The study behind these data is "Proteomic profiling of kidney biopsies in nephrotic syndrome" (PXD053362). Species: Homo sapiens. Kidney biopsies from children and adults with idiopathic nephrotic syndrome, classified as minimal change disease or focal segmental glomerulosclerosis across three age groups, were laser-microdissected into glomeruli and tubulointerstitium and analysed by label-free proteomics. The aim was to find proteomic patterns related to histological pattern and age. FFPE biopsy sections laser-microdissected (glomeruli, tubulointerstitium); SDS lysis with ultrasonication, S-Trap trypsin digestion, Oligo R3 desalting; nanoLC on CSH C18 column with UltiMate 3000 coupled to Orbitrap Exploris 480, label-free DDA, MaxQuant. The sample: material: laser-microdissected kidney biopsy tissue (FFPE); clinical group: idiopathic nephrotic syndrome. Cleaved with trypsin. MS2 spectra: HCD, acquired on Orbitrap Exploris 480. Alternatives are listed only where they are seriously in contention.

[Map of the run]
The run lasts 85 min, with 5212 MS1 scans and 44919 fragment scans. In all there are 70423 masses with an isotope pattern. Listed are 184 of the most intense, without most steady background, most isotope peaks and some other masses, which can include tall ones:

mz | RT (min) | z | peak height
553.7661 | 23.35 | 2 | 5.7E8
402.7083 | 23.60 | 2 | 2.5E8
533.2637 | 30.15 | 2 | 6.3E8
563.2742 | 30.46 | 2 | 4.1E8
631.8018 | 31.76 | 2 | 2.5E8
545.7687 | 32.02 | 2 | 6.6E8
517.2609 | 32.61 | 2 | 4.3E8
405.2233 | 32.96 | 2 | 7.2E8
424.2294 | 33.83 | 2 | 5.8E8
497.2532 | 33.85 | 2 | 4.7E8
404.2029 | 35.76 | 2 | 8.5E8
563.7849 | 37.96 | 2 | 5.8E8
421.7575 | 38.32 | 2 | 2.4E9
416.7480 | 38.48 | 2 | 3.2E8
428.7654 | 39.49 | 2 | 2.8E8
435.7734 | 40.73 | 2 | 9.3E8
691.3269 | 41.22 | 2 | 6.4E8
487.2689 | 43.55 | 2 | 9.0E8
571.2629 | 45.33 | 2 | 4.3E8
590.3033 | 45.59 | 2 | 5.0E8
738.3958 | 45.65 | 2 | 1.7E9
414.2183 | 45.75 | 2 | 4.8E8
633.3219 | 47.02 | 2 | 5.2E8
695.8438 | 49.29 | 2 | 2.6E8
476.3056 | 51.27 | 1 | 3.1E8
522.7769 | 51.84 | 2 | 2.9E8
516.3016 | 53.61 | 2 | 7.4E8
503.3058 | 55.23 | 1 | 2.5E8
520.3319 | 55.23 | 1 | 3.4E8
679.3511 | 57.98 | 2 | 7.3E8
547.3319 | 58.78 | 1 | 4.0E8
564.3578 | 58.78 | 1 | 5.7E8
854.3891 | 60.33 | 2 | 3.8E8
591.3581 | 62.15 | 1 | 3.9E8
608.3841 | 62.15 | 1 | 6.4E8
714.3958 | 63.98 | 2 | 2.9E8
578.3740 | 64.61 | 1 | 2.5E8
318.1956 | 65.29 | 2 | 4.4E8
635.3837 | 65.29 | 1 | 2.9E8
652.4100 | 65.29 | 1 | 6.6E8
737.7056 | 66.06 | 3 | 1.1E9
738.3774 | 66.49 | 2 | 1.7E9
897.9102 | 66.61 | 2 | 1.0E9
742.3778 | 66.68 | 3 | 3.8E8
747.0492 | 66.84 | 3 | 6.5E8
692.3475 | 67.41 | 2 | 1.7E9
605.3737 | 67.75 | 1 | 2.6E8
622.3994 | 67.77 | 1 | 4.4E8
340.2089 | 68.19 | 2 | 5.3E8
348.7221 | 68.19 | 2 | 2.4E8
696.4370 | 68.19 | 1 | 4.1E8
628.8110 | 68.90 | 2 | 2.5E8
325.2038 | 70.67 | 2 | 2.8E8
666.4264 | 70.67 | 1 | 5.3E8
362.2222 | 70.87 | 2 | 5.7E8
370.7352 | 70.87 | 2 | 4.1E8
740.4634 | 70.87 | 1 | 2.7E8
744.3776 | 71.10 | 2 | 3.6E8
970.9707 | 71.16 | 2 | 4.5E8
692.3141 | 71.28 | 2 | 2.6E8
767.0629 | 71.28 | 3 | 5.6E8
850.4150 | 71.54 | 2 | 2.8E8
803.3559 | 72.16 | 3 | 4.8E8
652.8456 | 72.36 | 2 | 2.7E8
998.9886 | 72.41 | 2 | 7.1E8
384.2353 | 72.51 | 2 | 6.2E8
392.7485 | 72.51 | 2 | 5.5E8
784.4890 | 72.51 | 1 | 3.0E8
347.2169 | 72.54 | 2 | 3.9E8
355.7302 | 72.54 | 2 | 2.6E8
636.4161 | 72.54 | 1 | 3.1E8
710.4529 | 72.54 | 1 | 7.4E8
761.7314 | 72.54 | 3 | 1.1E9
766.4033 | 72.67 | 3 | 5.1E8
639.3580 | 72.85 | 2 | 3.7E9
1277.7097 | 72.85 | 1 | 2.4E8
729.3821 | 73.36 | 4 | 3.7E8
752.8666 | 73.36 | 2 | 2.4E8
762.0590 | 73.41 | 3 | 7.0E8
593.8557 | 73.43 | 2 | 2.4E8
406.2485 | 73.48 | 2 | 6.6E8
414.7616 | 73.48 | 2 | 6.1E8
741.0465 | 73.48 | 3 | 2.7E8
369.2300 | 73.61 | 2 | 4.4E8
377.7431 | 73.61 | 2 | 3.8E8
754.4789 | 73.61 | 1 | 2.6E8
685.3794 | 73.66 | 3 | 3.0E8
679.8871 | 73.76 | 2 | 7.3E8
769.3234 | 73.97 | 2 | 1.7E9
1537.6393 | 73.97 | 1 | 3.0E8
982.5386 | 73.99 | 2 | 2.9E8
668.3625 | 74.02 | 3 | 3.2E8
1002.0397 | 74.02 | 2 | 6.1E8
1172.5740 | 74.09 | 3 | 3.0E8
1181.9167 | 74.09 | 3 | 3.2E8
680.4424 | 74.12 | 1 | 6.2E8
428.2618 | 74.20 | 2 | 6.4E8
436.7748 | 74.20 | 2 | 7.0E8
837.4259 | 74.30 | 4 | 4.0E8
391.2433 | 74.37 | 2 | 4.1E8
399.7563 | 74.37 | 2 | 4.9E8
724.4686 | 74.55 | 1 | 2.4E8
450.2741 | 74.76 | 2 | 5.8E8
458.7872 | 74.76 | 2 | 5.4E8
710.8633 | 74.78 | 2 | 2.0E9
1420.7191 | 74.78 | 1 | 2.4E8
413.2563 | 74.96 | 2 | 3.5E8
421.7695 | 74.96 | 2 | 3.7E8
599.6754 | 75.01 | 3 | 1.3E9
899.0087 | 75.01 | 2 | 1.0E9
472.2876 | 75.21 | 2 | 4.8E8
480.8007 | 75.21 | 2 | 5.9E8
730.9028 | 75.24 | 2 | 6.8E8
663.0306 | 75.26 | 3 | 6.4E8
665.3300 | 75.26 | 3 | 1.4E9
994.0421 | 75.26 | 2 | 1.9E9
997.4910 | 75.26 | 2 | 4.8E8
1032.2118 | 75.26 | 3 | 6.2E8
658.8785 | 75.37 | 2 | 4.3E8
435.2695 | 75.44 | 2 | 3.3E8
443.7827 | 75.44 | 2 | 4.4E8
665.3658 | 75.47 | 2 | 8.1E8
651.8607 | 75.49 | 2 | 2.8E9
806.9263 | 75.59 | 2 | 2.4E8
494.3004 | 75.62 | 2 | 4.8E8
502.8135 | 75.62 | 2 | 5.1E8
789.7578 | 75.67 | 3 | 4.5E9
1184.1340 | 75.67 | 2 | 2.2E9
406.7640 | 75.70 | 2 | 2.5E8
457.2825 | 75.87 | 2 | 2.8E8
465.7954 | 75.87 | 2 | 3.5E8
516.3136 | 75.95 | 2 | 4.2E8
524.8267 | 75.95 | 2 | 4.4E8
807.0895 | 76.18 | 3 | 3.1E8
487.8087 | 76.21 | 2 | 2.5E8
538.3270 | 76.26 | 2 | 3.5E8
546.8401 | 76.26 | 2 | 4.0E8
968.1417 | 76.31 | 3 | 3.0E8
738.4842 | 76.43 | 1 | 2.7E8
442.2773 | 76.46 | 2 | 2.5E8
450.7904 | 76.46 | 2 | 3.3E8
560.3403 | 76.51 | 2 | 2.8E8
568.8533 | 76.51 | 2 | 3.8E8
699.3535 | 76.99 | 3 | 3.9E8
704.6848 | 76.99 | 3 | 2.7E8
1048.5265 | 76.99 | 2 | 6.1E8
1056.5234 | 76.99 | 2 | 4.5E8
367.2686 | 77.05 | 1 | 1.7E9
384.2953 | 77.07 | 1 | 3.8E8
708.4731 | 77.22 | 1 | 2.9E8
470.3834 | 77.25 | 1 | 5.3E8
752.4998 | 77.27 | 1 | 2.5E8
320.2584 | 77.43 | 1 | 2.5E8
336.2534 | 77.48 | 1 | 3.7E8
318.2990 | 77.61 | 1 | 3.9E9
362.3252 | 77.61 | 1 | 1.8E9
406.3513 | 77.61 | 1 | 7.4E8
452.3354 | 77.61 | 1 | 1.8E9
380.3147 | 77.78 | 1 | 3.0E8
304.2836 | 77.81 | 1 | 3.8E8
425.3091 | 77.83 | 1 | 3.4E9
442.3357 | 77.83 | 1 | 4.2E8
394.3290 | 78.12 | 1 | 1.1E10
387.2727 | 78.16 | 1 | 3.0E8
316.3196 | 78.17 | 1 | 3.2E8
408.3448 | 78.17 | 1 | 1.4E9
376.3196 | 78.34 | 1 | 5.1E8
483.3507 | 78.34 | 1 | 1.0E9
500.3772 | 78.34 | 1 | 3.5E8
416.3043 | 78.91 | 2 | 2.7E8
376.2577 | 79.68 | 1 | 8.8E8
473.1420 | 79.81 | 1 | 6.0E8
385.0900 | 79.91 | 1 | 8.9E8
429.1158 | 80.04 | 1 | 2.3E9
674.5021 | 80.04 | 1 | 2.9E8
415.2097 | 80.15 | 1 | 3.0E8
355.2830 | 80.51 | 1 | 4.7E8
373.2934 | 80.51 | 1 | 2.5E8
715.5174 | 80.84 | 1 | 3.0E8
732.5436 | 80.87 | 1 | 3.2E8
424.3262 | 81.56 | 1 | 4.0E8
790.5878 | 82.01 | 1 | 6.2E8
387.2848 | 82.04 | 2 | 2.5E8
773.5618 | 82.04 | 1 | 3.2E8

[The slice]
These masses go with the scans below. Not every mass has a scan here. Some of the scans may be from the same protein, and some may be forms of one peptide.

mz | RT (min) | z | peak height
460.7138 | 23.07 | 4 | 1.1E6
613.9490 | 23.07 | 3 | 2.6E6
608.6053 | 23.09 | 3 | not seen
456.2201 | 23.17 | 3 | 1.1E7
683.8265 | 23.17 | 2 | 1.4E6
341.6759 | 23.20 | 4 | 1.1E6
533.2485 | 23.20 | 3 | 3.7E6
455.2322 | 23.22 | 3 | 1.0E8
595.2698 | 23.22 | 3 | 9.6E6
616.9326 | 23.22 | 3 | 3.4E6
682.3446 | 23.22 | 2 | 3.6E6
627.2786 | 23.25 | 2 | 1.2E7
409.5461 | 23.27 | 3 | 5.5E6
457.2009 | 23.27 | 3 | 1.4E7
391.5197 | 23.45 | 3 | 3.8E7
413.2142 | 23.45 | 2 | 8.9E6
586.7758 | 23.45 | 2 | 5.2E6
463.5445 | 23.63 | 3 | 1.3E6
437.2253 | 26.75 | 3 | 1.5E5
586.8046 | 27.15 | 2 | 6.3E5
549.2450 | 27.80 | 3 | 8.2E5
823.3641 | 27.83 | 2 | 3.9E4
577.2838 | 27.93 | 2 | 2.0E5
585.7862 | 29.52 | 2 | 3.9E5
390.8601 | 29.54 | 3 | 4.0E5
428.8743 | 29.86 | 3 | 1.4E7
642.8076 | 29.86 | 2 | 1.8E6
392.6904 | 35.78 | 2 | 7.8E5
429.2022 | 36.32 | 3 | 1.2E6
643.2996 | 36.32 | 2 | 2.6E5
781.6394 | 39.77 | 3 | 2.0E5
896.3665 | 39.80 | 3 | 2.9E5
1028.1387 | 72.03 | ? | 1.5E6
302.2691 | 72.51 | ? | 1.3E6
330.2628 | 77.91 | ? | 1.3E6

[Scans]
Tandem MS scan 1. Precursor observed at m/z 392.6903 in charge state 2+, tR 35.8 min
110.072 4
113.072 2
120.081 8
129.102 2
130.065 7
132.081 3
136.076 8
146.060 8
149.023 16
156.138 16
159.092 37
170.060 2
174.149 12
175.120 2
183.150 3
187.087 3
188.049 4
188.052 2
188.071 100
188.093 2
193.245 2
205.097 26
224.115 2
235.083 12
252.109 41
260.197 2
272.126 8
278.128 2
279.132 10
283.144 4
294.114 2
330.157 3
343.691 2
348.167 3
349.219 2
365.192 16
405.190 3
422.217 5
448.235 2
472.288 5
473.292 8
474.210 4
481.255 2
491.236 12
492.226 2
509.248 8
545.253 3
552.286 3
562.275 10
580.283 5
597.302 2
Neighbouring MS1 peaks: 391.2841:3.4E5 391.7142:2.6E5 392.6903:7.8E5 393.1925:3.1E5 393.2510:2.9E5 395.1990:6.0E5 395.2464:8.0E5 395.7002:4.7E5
Labelled peaks:
mz,ion
252.109,b2
159.092,imm. W
205.097,y1
365.192,b3
491.236,b5-H2O
235.083,b2-NH3
562.275,b6-H2O
509.248,b5
422.217,b4
580.283,b6
110.072,imm. H
187.087,y1-H2O
405.190,b4-NH3
348.167,b3-NH3
552.286,a6
492.226,b5-NH3
224.115,a2
481.255,a5
Best candidate: NHLGSAW (98%)

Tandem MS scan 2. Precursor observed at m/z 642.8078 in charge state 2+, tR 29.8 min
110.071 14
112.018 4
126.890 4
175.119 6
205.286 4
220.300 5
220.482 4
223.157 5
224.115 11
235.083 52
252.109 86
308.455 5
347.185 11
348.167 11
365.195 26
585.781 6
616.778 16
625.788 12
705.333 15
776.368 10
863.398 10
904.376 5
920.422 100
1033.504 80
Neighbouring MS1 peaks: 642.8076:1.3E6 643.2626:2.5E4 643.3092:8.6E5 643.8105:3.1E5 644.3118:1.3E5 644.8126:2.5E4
Compared with scan 1, this peptide measures about 500.24 Da heavier. Shared peaks include that scan's b2 and b3. Shifted by that mass: scan 1's y1 to 705.333 (y5 here).
Labelled peaks:
mz,ion
920.422,y8
252.109,b2
1033.504,y9
235.083,b2-NH3
365.195,b3
705.333,y5
110.071,imm. H
224.115,a2
347.185,b3-H2O
348.167,b3-NH3
863.398,y7
776.368,y6
175.119,y1
585.781,y10^2
Best candidate: NHLGSAWEQSR (99%)

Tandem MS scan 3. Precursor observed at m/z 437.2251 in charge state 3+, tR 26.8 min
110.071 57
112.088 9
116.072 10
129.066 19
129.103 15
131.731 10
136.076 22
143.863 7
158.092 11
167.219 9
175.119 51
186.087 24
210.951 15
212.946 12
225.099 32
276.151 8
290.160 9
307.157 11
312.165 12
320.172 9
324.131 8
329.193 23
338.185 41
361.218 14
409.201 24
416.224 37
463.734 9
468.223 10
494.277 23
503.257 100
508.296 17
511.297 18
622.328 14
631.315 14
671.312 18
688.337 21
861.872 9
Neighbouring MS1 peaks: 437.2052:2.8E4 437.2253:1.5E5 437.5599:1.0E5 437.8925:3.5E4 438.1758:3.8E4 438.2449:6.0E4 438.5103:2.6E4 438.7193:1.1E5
Labelled peaks:
mz,ion
503.257,y5
110.071,imm. H
175.119,y1
338.185,b3
416.224,y4
225.099,b2
186.087,int(GQ)
329.193,y3
494.277,b5
688.337,y7
671.312,y7-NH3
631.315,y6
622.328,b6
312.165,y3-NH3
307.157,y6-H2O^2
158.092,y1-NH3
320.172,b3-H2O
112.088,imm. R-NH3
Best candidate: HSLVGQGQSSGPR (99%)

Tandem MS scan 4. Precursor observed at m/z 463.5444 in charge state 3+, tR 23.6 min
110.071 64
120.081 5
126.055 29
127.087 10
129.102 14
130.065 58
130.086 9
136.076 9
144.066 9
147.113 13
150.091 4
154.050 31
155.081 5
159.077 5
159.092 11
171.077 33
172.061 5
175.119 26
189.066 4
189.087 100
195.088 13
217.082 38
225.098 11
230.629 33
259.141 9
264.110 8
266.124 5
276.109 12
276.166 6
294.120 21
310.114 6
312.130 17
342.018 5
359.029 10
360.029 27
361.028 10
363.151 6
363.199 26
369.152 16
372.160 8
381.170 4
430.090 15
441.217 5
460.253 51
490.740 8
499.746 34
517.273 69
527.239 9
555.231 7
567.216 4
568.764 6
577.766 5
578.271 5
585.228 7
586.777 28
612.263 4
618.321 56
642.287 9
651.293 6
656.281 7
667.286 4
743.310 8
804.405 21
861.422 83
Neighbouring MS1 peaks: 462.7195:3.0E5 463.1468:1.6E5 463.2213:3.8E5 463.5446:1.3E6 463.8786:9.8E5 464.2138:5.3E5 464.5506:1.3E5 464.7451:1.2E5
Labelled peaks:
mz,ion
189.087,a2
861.422,y8
517.273,y5
110.071,imm. H
618.321,y6
460.253,y4
217.082,b2
499.746,y9^2
230.629,y4^2
586.777,y11^2
175.119,y1
363.199,y3
294.120,int(SSH-H2O)
804.405,y7
312.130,int(SSH)
369.152,int(SSHG)
195.088,int(HG)
225.098,int(SH)
159.092,imm. W
127.087,int(GP-CO)
259.141,y5^2
642.287,y12-H2O^2
490.740,y9-H2O^2
585.228,b6
651.293,y12^2
276.166,y2
155.081,int(GP)
578.271,y11-H2O^2+i
577.766,y11-H2O^2
159.077,int(TG)
381.170,int(HGW)
567.216,b6-H2O
Best candidate: SESSHGWTGPSTR (99%)

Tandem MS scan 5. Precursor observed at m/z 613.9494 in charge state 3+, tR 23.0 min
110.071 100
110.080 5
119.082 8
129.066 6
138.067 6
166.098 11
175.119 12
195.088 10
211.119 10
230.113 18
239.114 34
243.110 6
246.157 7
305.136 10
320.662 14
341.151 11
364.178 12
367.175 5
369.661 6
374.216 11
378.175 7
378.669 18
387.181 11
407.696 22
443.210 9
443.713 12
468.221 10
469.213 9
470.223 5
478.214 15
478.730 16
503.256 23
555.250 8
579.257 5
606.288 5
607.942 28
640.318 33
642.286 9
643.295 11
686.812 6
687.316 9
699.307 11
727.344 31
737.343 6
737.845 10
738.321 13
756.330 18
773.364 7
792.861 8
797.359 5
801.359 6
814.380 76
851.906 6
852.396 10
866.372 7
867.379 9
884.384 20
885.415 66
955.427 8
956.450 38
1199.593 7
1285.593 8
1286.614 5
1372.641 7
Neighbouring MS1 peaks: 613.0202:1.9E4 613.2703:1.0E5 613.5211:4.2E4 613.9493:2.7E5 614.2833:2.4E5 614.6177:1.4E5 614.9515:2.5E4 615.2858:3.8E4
Labelled peaks:
mz,ion
110.071,imm. H
814.380,y7
885.415,y8
956.450,y9
239.114,b2
640.318,y5
727.344,y6
607.942,parent-H2O^3
503.256,y4
407.696,y7^2
884.384,b9
756.330,b8
230.113,int(TQ)
378.669,b8^2
478.730,y9^2
478.214,b10^2
320.662,y5^2
738.321,b8-H2O
175.119,y1
364.178,y6^2
341.151,b7-H2O^2
643.295,y13^2
699.307,b7
374.216,y3
737.845,y15^2+i
211.119,a2
468.221,b4
469.213,b10-H2O^2
687.316,y14^2+i
443.210,y8^2
642.286,b6
792.861,y16-NH3^2
1285.593,y13
955.427,b10
555.250,b5
866.372,b9-H2O
246.157,y2
1372.641,y14
686.812,y14^2
369.661,b8-H2O^2
851.906,y17^2
801.359,y16^2
737.343,y15^2
243.110,int(GGQ)
470.223,y9-NH3^2
367.175,b3
797.359,y7-NH3
Best candidate: HTQTSSGGQAASSHEQAR (99%)

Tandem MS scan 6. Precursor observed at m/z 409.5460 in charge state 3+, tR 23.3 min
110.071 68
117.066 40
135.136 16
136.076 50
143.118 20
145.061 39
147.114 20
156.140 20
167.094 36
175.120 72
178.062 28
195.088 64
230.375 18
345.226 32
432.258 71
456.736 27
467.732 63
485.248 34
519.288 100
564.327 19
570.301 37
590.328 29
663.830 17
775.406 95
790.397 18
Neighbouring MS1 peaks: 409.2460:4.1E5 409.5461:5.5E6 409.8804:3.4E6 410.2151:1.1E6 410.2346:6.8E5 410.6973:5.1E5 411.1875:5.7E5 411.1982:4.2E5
Labelled peaks:
mz,ion
519.288,y5
775.406,y8
175.120,y1
432.258,y4
110.071,imm. H
195.088,int(GH)
117.066,a2
145.061,b2
570.301,y12^2
167.094,int(GH-CO)
485.248,y10^2
345.226,y3
590.328,y6
456.736,y9^2
Best candidate: SGIGHGQASSAVR (99%)

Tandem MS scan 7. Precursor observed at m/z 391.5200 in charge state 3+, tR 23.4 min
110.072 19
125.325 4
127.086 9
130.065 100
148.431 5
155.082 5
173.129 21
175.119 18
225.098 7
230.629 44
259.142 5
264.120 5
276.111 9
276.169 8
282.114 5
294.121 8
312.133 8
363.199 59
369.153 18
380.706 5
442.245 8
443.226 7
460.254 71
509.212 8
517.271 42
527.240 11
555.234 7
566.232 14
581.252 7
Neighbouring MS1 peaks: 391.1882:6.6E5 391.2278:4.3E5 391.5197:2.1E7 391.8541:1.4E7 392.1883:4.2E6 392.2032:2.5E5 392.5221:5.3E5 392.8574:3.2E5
Against scan 4, this peptide measures about 216.07 Da lighter. Shared peaks include that scan's y1, y2, y3, y4, y4^2, y5 and y5^2. Shifted by that mass: that scan's b6 to 369.153 (b4 here).
Labelled peaks:
mz,ion
460.254,y4
363.199,y3
230.629,y4^2
517.271,y5
110.072,imm. H
369.153,b4
175.119,y1
527.240,a5
127.086,int(GP-CO)
442.245,y4-H2O
294.121,b3-H2O
276.169,y2
312.133,b3
555.234,b5
225.098,int(SH)
443.226,y4-NH3
155.082,int(GP)
259.142,y5^2
Best candidate: SSHGWTGPSTR (99%)

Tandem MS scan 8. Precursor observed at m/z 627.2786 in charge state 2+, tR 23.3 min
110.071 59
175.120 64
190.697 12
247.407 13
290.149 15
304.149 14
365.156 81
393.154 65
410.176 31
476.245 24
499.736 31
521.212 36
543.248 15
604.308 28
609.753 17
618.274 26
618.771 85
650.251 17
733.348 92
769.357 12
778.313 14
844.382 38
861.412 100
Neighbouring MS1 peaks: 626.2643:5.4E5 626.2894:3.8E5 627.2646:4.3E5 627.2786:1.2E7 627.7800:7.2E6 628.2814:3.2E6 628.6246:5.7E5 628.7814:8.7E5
Labelled peaks:
mz,ion
861.412,y7
733.348,y6
618.771,parent-NH3^2
365.156,a4
393.154,b4
175.120,y1
110.071,imm. H
844.382,y7-NH3
521.212,b5
499.736,y8^2
410.176,int(GSHQ)
604.308,y5
618.274,parent-H2O^2
476.245,y4
650.251,b6
543.248,y9^2
290.149,y2
778.313,b7
Best candidate: [Gln->pyro-Glu]-QGSHQEQSVDR (99%)

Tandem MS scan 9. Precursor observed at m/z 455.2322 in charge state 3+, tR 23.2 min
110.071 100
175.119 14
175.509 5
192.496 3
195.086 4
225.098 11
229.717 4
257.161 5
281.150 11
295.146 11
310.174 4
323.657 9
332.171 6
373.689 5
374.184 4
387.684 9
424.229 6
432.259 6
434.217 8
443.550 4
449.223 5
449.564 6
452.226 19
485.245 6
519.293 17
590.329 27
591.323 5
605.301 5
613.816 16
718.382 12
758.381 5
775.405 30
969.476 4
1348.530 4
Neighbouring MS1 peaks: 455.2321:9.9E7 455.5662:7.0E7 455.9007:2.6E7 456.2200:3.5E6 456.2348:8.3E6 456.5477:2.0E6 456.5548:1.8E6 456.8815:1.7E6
Against scan 6, this peptide measures about 137.06 Da heavier. The peaks in common include that scan's y1, y4, y5, y6, y8 and y10^2.
Labelled peaks:
mz,ion
110.071,imm. H
775.405,y8
590.329,y6
452.226,b5
519.293,y5
613.816,y13^2
175.119,y1
718.382,y7
225.098,b2
295.146,b6^2
323.657,b7^2
387.684,b8^2
434.217,b5-H2O
432.259,y4
485.245,y10^2
449.564,parent-NH3^3
424.229,a5
758.381,y8-NH3
605.301,y13-NH3^2
449.223,parent-H2O^3
257.161,y2-NH3
195.086,int(GH)
969.476,y10
Best candidate: HSGIGHGQASSAVR (99%)

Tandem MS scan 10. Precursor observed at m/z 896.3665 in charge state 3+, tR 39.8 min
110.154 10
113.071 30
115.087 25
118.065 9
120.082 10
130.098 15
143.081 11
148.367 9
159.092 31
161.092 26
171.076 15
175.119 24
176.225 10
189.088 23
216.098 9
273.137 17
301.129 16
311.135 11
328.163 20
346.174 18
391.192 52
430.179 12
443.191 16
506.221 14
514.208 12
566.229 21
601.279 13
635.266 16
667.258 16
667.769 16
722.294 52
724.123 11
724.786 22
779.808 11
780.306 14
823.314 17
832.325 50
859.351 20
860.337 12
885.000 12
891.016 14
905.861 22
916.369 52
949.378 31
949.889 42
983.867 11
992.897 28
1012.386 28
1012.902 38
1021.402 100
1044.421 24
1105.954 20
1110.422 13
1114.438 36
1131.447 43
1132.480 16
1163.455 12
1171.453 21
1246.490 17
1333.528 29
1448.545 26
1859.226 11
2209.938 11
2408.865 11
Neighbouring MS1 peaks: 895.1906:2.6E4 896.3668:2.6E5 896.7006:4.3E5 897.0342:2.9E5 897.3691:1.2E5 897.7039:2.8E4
Labelled peaks:
mz,ion
1021.402,y19^2
722.294,y6
916.369,y8
391.192,y3
832.325,y15^2
1131.447,y10
1012.902,y19-NH3^2
1114.438,y20^2
159.092,imm. W
949.378,y17^2
1333.528,y12
1012.386,y19-H2O^2
992.897,y18^2
161.092,a2
1448.545,y13
175.119,y1
1044.421,y9
189.088,b2
724.786,y13^2
905.861,y16^2
566.229,y10^2
328.163,b3-NH3
859.351,y7
823.314,y15-H2O^2
1246.490,y11
635.266,y5
667.258,y12^2
443.191,b4-NH3
171.076,b2-H2O
780.306,y14-NH3^2
506.221,y4
514.208,y9-NH3^2
1163.455,y21-NH3^2
430.179,y7^2
860.337,b8-NH3
779.808,y14-H2O^2
983.867,y18-H2O^2
120.082,imm. F
216.098,int(SQ)
Best candidate: TSRN[Deamidated]WGSSFSQDSDSQGHSEDSER (90%)

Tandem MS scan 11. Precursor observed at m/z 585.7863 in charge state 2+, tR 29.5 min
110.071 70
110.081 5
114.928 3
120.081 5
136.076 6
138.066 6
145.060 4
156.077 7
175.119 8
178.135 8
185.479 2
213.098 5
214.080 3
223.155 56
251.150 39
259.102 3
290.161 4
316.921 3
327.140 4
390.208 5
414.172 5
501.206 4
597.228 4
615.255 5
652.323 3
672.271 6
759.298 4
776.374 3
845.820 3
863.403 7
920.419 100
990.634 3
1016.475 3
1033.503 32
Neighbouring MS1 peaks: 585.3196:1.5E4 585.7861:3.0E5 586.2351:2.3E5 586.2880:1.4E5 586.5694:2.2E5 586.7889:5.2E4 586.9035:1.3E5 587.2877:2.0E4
Compared with scan 2, the neutral mass is about 114.04 Da lighter. Recurring here: scan 2's y1, y6, y7, y8 and y9. Shifted by that mass: that scan's b3 to 251.150 (b2 here).
Labelled peaks:
mz,ion
920.419,y8
110.071,imm. H
223.155,a2
251.150,b2
1033.503,y9
175.119,y1
863.403,y7
390.208,y3
290.161,b3-H2O
145.060,int(GS)
776.374,y6
652.323,b6
1016.475,y9-NH3
Best candidate: HLGSAWEQSR (99%)

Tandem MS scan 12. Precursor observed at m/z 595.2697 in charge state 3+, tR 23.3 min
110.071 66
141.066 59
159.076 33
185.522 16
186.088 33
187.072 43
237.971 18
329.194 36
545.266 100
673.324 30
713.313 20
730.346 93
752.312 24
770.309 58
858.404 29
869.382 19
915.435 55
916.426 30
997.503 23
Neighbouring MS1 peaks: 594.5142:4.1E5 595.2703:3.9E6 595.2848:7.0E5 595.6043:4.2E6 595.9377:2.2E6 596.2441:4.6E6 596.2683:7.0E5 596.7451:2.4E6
Labelled peaks:
mz,ion
545.266,y5
730.346,y7
110.071,imm. H
770.309,b8
915.435,y9
187.072,b2
329.194,y3
159.076,a2
186.088,int(GQ)
673.324,y6
858.404,y8
713.313,y7-NH3
869.382,b9
Best candidate: ADSSGHSQVGQGQSEGPR (90%)

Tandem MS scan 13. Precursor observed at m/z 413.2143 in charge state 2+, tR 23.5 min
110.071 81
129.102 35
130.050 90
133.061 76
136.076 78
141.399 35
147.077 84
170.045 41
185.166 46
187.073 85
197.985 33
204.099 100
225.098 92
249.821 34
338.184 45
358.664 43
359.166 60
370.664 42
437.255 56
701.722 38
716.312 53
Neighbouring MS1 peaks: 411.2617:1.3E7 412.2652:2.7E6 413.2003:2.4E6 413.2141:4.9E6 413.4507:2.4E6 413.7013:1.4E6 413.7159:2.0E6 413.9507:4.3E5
Against scan 3, this peptide measures about 484.24 Da lighter. Recurring here: that scan's b2 and b3. Moved by the same mass: that scan's y6 to 147.077 (y1 here), y7 to 204.099 (y2 here).
Labelled peaks:
mz,ion
204.099,y2
225.098,b2
130.050,y1-NH3
187.073,y2-NH3
147.077,y1
110.071,imm. H
437.255,b4
338.184,b3
Best candidate: HSLVGQGQ (99%)

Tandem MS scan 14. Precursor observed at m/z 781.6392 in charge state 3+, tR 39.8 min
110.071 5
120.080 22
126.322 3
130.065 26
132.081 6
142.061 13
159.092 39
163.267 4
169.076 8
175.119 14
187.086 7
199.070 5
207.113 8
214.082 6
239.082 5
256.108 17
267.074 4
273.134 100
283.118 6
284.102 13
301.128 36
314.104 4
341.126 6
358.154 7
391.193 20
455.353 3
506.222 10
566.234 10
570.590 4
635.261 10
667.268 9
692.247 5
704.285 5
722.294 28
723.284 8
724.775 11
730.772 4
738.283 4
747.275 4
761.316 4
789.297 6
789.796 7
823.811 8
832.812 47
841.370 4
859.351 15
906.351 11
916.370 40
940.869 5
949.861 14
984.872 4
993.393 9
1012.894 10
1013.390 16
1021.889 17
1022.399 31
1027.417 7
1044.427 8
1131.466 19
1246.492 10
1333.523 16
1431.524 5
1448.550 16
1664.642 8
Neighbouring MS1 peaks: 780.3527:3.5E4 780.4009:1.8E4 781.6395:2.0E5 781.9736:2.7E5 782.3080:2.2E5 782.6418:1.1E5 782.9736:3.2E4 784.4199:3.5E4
Relative to scan 10, this peptide measures about 344.18 Da lighter. The peaks in common include that scan's y9, y10, y10^2, y11, y12, y12^2, y13 and y13^2.
Labelled peaks:
mz,ion
273.134,a2
832.812,y15^2
916.370,y8
159.092,imm. W
301.128,b2
1022.399,y19^2+i
722.294,y6
120.080,imm. F
391.193,y3
1131.466,y10
1021.889,y19^2
1333.523,y12
1013.390,y19-NH3^2
1448.550,y13
859.351,y7
949.861,y17^2
175.119,y1
284.102,b2-NH3
724.775,y13^2
906.351,y16^2
635.261,y5
566.234,y10^2
506.222,y4
1012.894,y19-H2O^2
1246.492,y11
667.268,y12^2
993.393,y18^2
1664.642,y15
1044.427,y9
823.811,y15-H2O^2
789.796,y14^2+i
1027.417,y9-NH3
358.154,b3
341.126,b3-NH3
283.118,b2-H2O
789.297,y14^2
940.869,y17-H2O^2
110.071,imm. H
1431.524,y13-NH3
704.285,y6-H2O
984.872,y18-NH3^2
Best candidate: NWGSSFSQ[Deamidated]DSDSQGHSEDSER (99%)

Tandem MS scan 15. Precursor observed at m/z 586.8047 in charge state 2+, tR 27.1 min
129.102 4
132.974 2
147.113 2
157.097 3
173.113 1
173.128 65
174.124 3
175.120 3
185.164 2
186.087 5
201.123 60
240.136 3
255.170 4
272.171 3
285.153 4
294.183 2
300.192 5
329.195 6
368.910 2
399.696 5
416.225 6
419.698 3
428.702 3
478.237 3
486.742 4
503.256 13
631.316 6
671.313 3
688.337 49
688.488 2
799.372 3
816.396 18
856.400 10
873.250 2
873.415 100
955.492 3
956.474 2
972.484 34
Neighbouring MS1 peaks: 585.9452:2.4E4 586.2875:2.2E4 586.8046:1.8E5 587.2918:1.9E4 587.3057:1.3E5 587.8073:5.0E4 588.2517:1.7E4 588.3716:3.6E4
Relative to scan 3, this peptide measures about 137.06 Da lighter. Shared peaks include that scan's y1, y3, y4, y5, y6 and y7. Shifted by that mass: scan 3's b3 to 201.123 (b2 here).
Labelled peaks:
mz,ion
873.415,y9
173.128,a2
201.123,b2
688.337,y7
972.484,y10
816.396,y8
503.256,y5
856.400,y9-NH3
329.195,y3
416.225,y4
631.316,y6
399.696,y8-H2O^2
186.087,int(GQ)
300.192,b3
486.742,y10^2
129.102,int(VG-CO)
478.237,y10-NH3^2
799.372,y8-NH3
428.702,y9-NH3^2
671.313,y7-NH3
157.097,int(VG)
175.120,y1
272.171,y2
Best candidate: SLVGQGQSSGPR (99%)

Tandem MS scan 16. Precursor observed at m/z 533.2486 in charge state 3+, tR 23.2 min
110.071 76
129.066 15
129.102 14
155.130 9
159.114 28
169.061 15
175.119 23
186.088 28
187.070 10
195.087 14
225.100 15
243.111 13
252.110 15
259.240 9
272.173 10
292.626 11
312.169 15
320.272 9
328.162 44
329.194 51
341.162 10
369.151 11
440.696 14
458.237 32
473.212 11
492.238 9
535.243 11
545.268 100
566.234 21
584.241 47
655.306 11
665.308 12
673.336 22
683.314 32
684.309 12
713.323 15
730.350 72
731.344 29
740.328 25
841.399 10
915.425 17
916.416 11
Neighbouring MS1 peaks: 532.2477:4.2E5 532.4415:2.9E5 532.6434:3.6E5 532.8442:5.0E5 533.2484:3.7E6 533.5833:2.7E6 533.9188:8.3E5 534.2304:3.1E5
Compared with scan 12, the neutral mass is about 186.06 Da lighter. The two peak together, so the shorter may have broken off the longer in the ion source. The peaks in common include that scan's y3, y5, y6, y7 and y9. Moved by the same mass: that scan's b8 to 584.241 (b6 here), b9 to 683.314 (b7 here).
Labelled peaks:
mz,ion
545.268,y5
110.071,imm. H
730.350,y7
329.194,y3
584.241,b6
328.162,y6-H2O^2
683.314,b7
458.237,y4
186.088,int(GQ)
740.328,b8
175.119,y1
673.336,y6
566.234,b6-H2O
915.425,y9
169.061,int(EG-H2O)
713.323,y7-NH3
312.169,y3-NH3
225.100,int(HS)
195.087,int(GH)
243.111,int(GQG)
665.308,b7-H2O
292.626,b6^2
369.151,b4
187.070,int(EG)
272.173,y2
Best candidate: SSGHSQVGQGQSEGPR (99%)

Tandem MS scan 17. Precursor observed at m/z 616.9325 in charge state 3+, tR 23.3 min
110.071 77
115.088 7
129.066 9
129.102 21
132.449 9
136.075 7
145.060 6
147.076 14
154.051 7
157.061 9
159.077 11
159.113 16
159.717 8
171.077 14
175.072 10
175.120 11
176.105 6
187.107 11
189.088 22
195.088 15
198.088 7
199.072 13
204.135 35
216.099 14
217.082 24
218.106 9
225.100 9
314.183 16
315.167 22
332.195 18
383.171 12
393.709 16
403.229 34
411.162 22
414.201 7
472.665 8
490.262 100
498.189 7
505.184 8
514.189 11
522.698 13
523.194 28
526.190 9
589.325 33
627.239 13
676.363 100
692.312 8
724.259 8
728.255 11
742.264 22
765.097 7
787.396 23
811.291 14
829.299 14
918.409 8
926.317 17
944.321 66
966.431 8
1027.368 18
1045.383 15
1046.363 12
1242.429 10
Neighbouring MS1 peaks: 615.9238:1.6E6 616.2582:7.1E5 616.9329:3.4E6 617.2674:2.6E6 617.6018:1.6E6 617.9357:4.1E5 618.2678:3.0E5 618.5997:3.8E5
Labelled peaks:
mz,ion
676.363,y7
490.262,y5
110.071,imm. H
944.321,b9
204.135,y2
403.229,y4
589.325,y6
523.194,b10^2
217.082,b2
787.396,y8-NH3
315.167,y3-NH3
189.088,a2
742.264,b7
411.162,b4
129.102,y1-H2O
332.195,y3
1027.368,b10-H2O
926.317,b9-H2O
314.183,y3-H2O
393.709,y8-H2O^2
1045.383,b10
195.088,int(GH)
829.299,b8
216.099,int(QS)
811.291,b8-H2O
627.239,b6
199.072,b2-H2O
159.077,int(SA)
187.107,y2-NH3
514.189,b10-H2O^2
225.100,int(HS)
724.259,b7-H2O
472.665,b9^2
498.189,b5
198.088,int(QS-H2O)
Best candidate: SEGHSEDSDTQSVSAQGK (99%)

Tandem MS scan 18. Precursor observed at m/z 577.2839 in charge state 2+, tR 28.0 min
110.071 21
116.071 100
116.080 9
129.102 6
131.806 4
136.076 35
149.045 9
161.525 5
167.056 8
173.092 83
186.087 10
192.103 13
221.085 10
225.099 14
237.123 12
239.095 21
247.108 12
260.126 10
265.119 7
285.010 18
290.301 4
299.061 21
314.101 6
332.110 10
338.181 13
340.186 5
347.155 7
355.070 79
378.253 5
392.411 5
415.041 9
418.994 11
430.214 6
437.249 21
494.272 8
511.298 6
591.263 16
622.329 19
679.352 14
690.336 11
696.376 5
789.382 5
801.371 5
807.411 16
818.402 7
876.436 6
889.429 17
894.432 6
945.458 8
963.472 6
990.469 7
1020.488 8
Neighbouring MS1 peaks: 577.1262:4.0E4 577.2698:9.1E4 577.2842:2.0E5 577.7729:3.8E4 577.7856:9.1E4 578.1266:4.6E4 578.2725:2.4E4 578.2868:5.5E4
Relative to scan 3, this peptide measures about 156.10 Da lighter. Shared peaks include that scan's b2, b3, b5 and b6. Shifted by that mass: scan 3's y3 to 173.092 (y2 here), y4 to 260.126 (y3 here), y5 to 347.155 (y4 here).
Labelled peaks:
mz,ion
116.071,y1
173.092,y2
110.071,imm. H
437.249,b4
622.329,b6
807.411,b8
225.099,b2
679.352,b7
338.181,b3
260.126,y3
186.087,int(GQ)
1020.488,b11-H2O
494.272,b5
347.155,y4
876.436,b9-H2O
894.432,b9
963.472,b10-H2O
Best candidate: HSLVGQGQSSGP (99%)

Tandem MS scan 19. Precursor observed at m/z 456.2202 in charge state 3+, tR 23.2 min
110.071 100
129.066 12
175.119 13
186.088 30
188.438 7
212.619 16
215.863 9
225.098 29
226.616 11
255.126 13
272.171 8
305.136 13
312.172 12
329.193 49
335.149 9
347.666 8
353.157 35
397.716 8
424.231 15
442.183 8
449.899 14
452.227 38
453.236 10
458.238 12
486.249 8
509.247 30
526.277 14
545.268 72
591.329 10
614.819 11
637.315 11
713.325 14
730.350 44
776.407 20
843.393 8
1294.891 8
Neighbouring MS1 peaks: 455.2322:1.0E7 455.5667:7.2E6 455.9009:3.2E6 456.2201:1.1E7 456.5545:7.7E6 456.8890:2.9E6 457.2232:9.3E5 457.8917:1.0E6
Against scan 16, the neutral mass is about 231.09 Da lighter. The two peak together, so the shorter may have broken off the longer in the ion source. The peaks in common include that scan's y1, y2, y3, y4, y5 and y7. Moved by the same mass: scan 16's b6 to 353.157 (b3 here), b7 to 452.227 (b4 here), b8 to 509.247 (b5 here).
Labelled peaks:
mz,ion
110.071,imm. H
545.268,y5
329.193,y3
730.350,y7
452.227,b4
353.157,b3
186.088,int(GQ)
509.247,b5
225.098,b2
424.231,a4
713.325,y7-NH3
175.119,y1
255.126,b5^2
458.238,y4
312.172,y3-NH3
637.315,b6
226.616,b4^2
335.149,b3-H2O
272.171,y2
347.666,b7^2
Best candidate: HSQVGQGQSEGPR (99%)

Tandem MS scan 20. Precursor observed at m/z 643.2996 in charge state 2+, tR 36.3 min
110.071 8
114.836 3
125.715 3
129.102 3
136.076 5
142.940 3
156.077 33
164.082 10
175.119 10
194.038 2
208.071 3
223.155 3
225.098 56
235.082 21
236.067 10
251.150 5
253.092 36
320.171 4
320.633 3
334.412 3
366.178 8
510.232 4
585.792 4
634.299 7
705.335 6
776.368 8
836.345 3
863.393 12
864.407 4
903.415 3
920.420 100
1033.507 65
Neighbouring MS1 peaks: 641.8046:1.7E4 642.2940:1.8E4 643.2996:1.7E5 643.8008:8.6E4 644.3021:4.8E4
Compared with scan 2, this peptide measures about 0.98 Da heavier. The peaks in common include that scan's y1, y5, y6, y7, y8, y9 and y10^2. Moved by the same mass: that scan's b2 to 253.092, b3 to 366.178.
Labelled peaks:
mz,ion
920.420,y8
1033.507,y9
225.098,a2
253.092,b2
235.082,b2-H2O
863.393,y7
236.067,b2-NH3
175.119,y1
776.368,y6
366.178,b3
110.071,imm. H
634.299,parent-H2O^2
705.335,y5
251.150,int(HL)
585.792,y10^2
510.232,b5
223.155,int(HL-CO)
Best candidate: N[Deamidated]HLGSAWEQSR (99%)

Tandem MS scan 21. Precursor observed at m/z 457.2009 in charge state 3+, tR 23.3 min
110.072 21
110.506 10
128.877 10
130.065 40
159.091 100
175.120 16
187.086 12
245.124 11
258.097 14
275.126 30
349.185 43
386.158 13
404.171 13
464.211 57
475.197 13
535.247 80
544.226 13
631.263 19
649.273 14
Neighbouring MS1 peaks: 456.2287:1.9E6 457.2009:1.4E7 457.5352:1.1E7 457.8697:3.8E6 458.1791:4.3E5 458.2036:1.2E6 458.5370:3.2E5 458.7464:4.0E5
Labelled peaks:
mz,ion
159.091,imm. W
535.247,y5
464.211,y4
349.185,y3
275.126,b2
110.072,imm. H
631.263,b6-H2O
175.120,y1
649.273,b6
544.226,b5-H2O
386.158,b3-H2O
404.171,b3
245.124,y2-NH3
Best candidate: HHEASSWADSSR (99%)

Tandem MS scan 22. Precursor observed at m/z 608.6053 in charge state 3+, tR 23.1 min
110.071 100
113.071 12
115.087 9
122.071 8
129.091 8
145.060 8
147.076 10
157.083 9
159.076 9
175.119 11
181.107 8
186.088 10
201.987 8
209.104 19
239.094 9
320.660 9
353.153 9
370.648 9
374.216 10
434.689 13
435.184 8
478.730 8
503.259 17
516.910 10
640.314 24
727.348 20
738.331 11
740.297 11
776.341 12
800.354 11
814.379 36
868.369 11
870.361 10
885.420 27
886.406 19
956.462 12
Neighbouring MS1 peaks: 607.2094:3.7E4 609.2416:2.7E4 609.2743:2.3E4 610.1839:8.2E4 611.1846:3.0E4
Labelled peaks:
mz,ion
110.071,imm. H
814.379,y7
885.420,y8
640.314,y5
727.348,y6
209.104,b2
503.259,y4
434.689,b9^2
956.462,y9
740.297,b8
868.369,b9
175.119,y1
374.216,y3
186.088,int(GQ)
159.076,int(AS)
320.660,y5^2
370.648,b8^2
478.730,y9^2
181.107,a2
145.060,int(SG)
Best candidate: HAENSSGGQAASSHEQAR (99%)

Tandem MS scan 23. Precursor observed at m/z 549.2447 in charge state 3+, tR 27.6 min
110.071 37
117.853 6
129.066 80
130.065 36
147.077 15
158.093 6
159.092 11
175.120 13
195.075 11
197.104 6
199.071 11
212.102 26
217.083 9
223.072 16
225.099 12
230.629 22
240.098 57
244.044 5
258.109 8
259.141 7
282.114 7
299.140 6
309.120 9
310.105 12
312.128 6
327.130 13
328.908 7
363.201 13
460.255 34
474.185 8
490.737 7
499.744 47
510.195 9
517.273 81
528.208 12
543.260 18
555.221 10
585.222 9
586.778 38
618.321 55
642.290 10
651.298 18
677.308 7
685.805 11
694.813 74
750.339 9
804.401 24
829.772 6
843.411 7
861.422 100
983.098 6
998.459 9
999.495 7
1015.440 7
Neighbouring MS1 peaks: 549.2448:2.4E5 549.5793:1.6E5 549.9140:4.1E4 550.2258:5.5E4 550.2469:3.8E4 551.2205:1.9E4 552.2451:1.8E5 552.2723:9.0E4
Against scan 4, this peptide measures about 257.10 Da heavier. Recurring here: that scan's y5, y5^2, y6, y7, y8, y9^2, y11^2 and y12^2. Moved by the same mass: scan 4's b2 to 474.185 (b4 here).
Labelled peaks:
mz,ion
861.422,y8
517.273,y5
694.813,y13^2
240.098,b2-H2O
618.321,y6
499.744,y9^2
586.778,y11^2
110.071,imm. H
460.255,y4
804.401,y7
230.629,y4^2
651.298,y12^2
543.260,y10^2
363.201,y3
327.130,b3-H2O
175.120,y1
225.099,int(SH)
159.092,imm. W
199.071,int(SE-H2O)
685.805,y13-H2O^2
642.290,y12-H2O^2
217.083,int(SE)
258.109,b2
474.185,b4
259.141,y5^2
843.411,y8-H2O
490.737,y9-H2O^2
197.104,int(SH-CO)
312.128,int(SSH)
158.093,y1-NH3
Best candidate: EQSESSHGWTGPSTR (99%)

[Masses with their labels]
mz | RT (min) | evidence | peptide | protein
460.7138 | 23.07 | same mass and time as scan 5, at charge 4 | HTQTSSGGQAASSHEQAR | FLG, a contaminant
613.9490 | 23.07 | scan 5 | HTQTSSGGQAASSHEQAR | FLG, a contaminant
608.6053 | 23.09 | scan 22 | HAENSSGGQAASSHEQAR | FLG, a contaminant
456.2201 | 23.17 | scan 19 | HSQVGQGQSEGPR | FLG, a contaminant
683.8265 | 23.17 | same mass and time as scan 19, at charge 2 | HSQVGQGQSEGPR | FLG, a contaminant
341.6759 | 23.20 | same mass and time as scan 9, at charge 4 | HSGIGHGQASSAVR | FLG, a contaminant
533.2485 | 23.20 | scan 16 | SSGHSQVGQGQSEGPR | FLG, a contaminant
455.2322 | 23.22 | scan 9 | HSGIGHGQASSAVR | FLG, a contaminant
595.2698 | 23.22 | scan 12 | ADSSGHSQVGQGQSEGPR | FLG, a contaminant
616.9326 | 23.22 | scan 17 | SEGHSEDSDTQSVSAQGK | FLG, a contaminant
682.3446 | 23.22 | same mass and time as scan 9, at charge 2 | HSGIGHGQASSAVR | FLG, a contaminant
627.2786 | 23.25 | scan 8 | [Gln->pyro-Glu]-QGSHQEQSVDR | FLG, a contaminant
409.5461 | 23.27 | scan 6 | SGIGHGQASSAVR | FLG, a contaminant
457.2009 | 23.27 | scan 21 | HHEASSWADSSR | FLG, a contaminant
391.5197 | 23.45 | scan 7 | SSHGWTGPSTR | FLG, a contaminant
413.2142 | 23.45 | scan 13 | HSLVGQGQ | FLG, a contaminant
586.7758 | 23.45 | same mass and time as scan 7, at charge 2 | SSHGWTGPSTR | FLG, a contaminant
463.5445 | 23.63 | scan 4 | SESSHGWTGPSTR | FLG, a contaminant
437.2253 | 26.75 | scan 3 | HSLVGQGQSSGPR | FLG, a contaminant
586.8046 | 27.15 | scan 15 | SLVGQGQSSGPR | FLG, a contaminant
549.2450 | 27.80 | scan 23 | EQSESSHGWTGPSTR | FLG, a contaminant
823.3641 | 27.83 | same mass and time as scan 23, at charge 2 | EQSESSHGWTGPSTR | FLG, a contaminant
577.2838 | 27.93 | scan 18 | HSLVGQGQSSGP | FLG, a contaminant
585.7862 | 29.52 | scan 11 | HLGSAWEQSR | FLG, a contaminant
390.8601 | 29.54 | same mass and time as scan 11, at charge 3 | HLGSAWEQSR | FLG, a contaminant
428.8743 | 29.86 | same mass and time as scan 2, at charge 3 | NHLGSAWEQSR | FLG, a contaminant
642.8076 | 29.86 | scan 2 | NHLGSAWEQSR | FLG, a contaminant
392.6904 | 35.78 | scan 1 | NHLGSAW | FLG, a contaminant
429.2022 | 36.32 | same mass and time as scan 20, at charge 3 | N[Deamidated]HLGSAWEQSR | FLG, a contaminant
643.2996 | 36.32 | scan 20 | N[Deamidated]HLGSAWEQSR | FLG, a contaminant
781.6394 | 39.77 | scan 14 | NWGSSFSQ[Deamidated]DSDSQGHSEDSER | FLG, a contaminant
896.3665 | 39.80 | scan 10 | TSRN[Deamidated]WGSSFSQDSDSQGHSEDSER | FLG, a contaminant
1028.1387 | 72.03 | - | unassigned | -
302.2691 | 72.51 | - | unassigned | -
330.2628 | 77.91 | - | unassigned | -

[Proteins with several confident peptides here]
- Scans 1, 2, 3, 4, 5, 6, 7, 8, 9, 10, 11, 12, 13, 14, 15, 16, 17, 18, 19, 20, 21, 22 and 23: 22 peptides of Filaggrin (FLG, P20930), a common contaminant. These scans cover residues 1941-1951, 2019-2032, 2047-2064, 2150-2160, 2210-2234, 2306-2323, 2541-2582, 2630-2647 and 2746-2760 of its 4061 residues.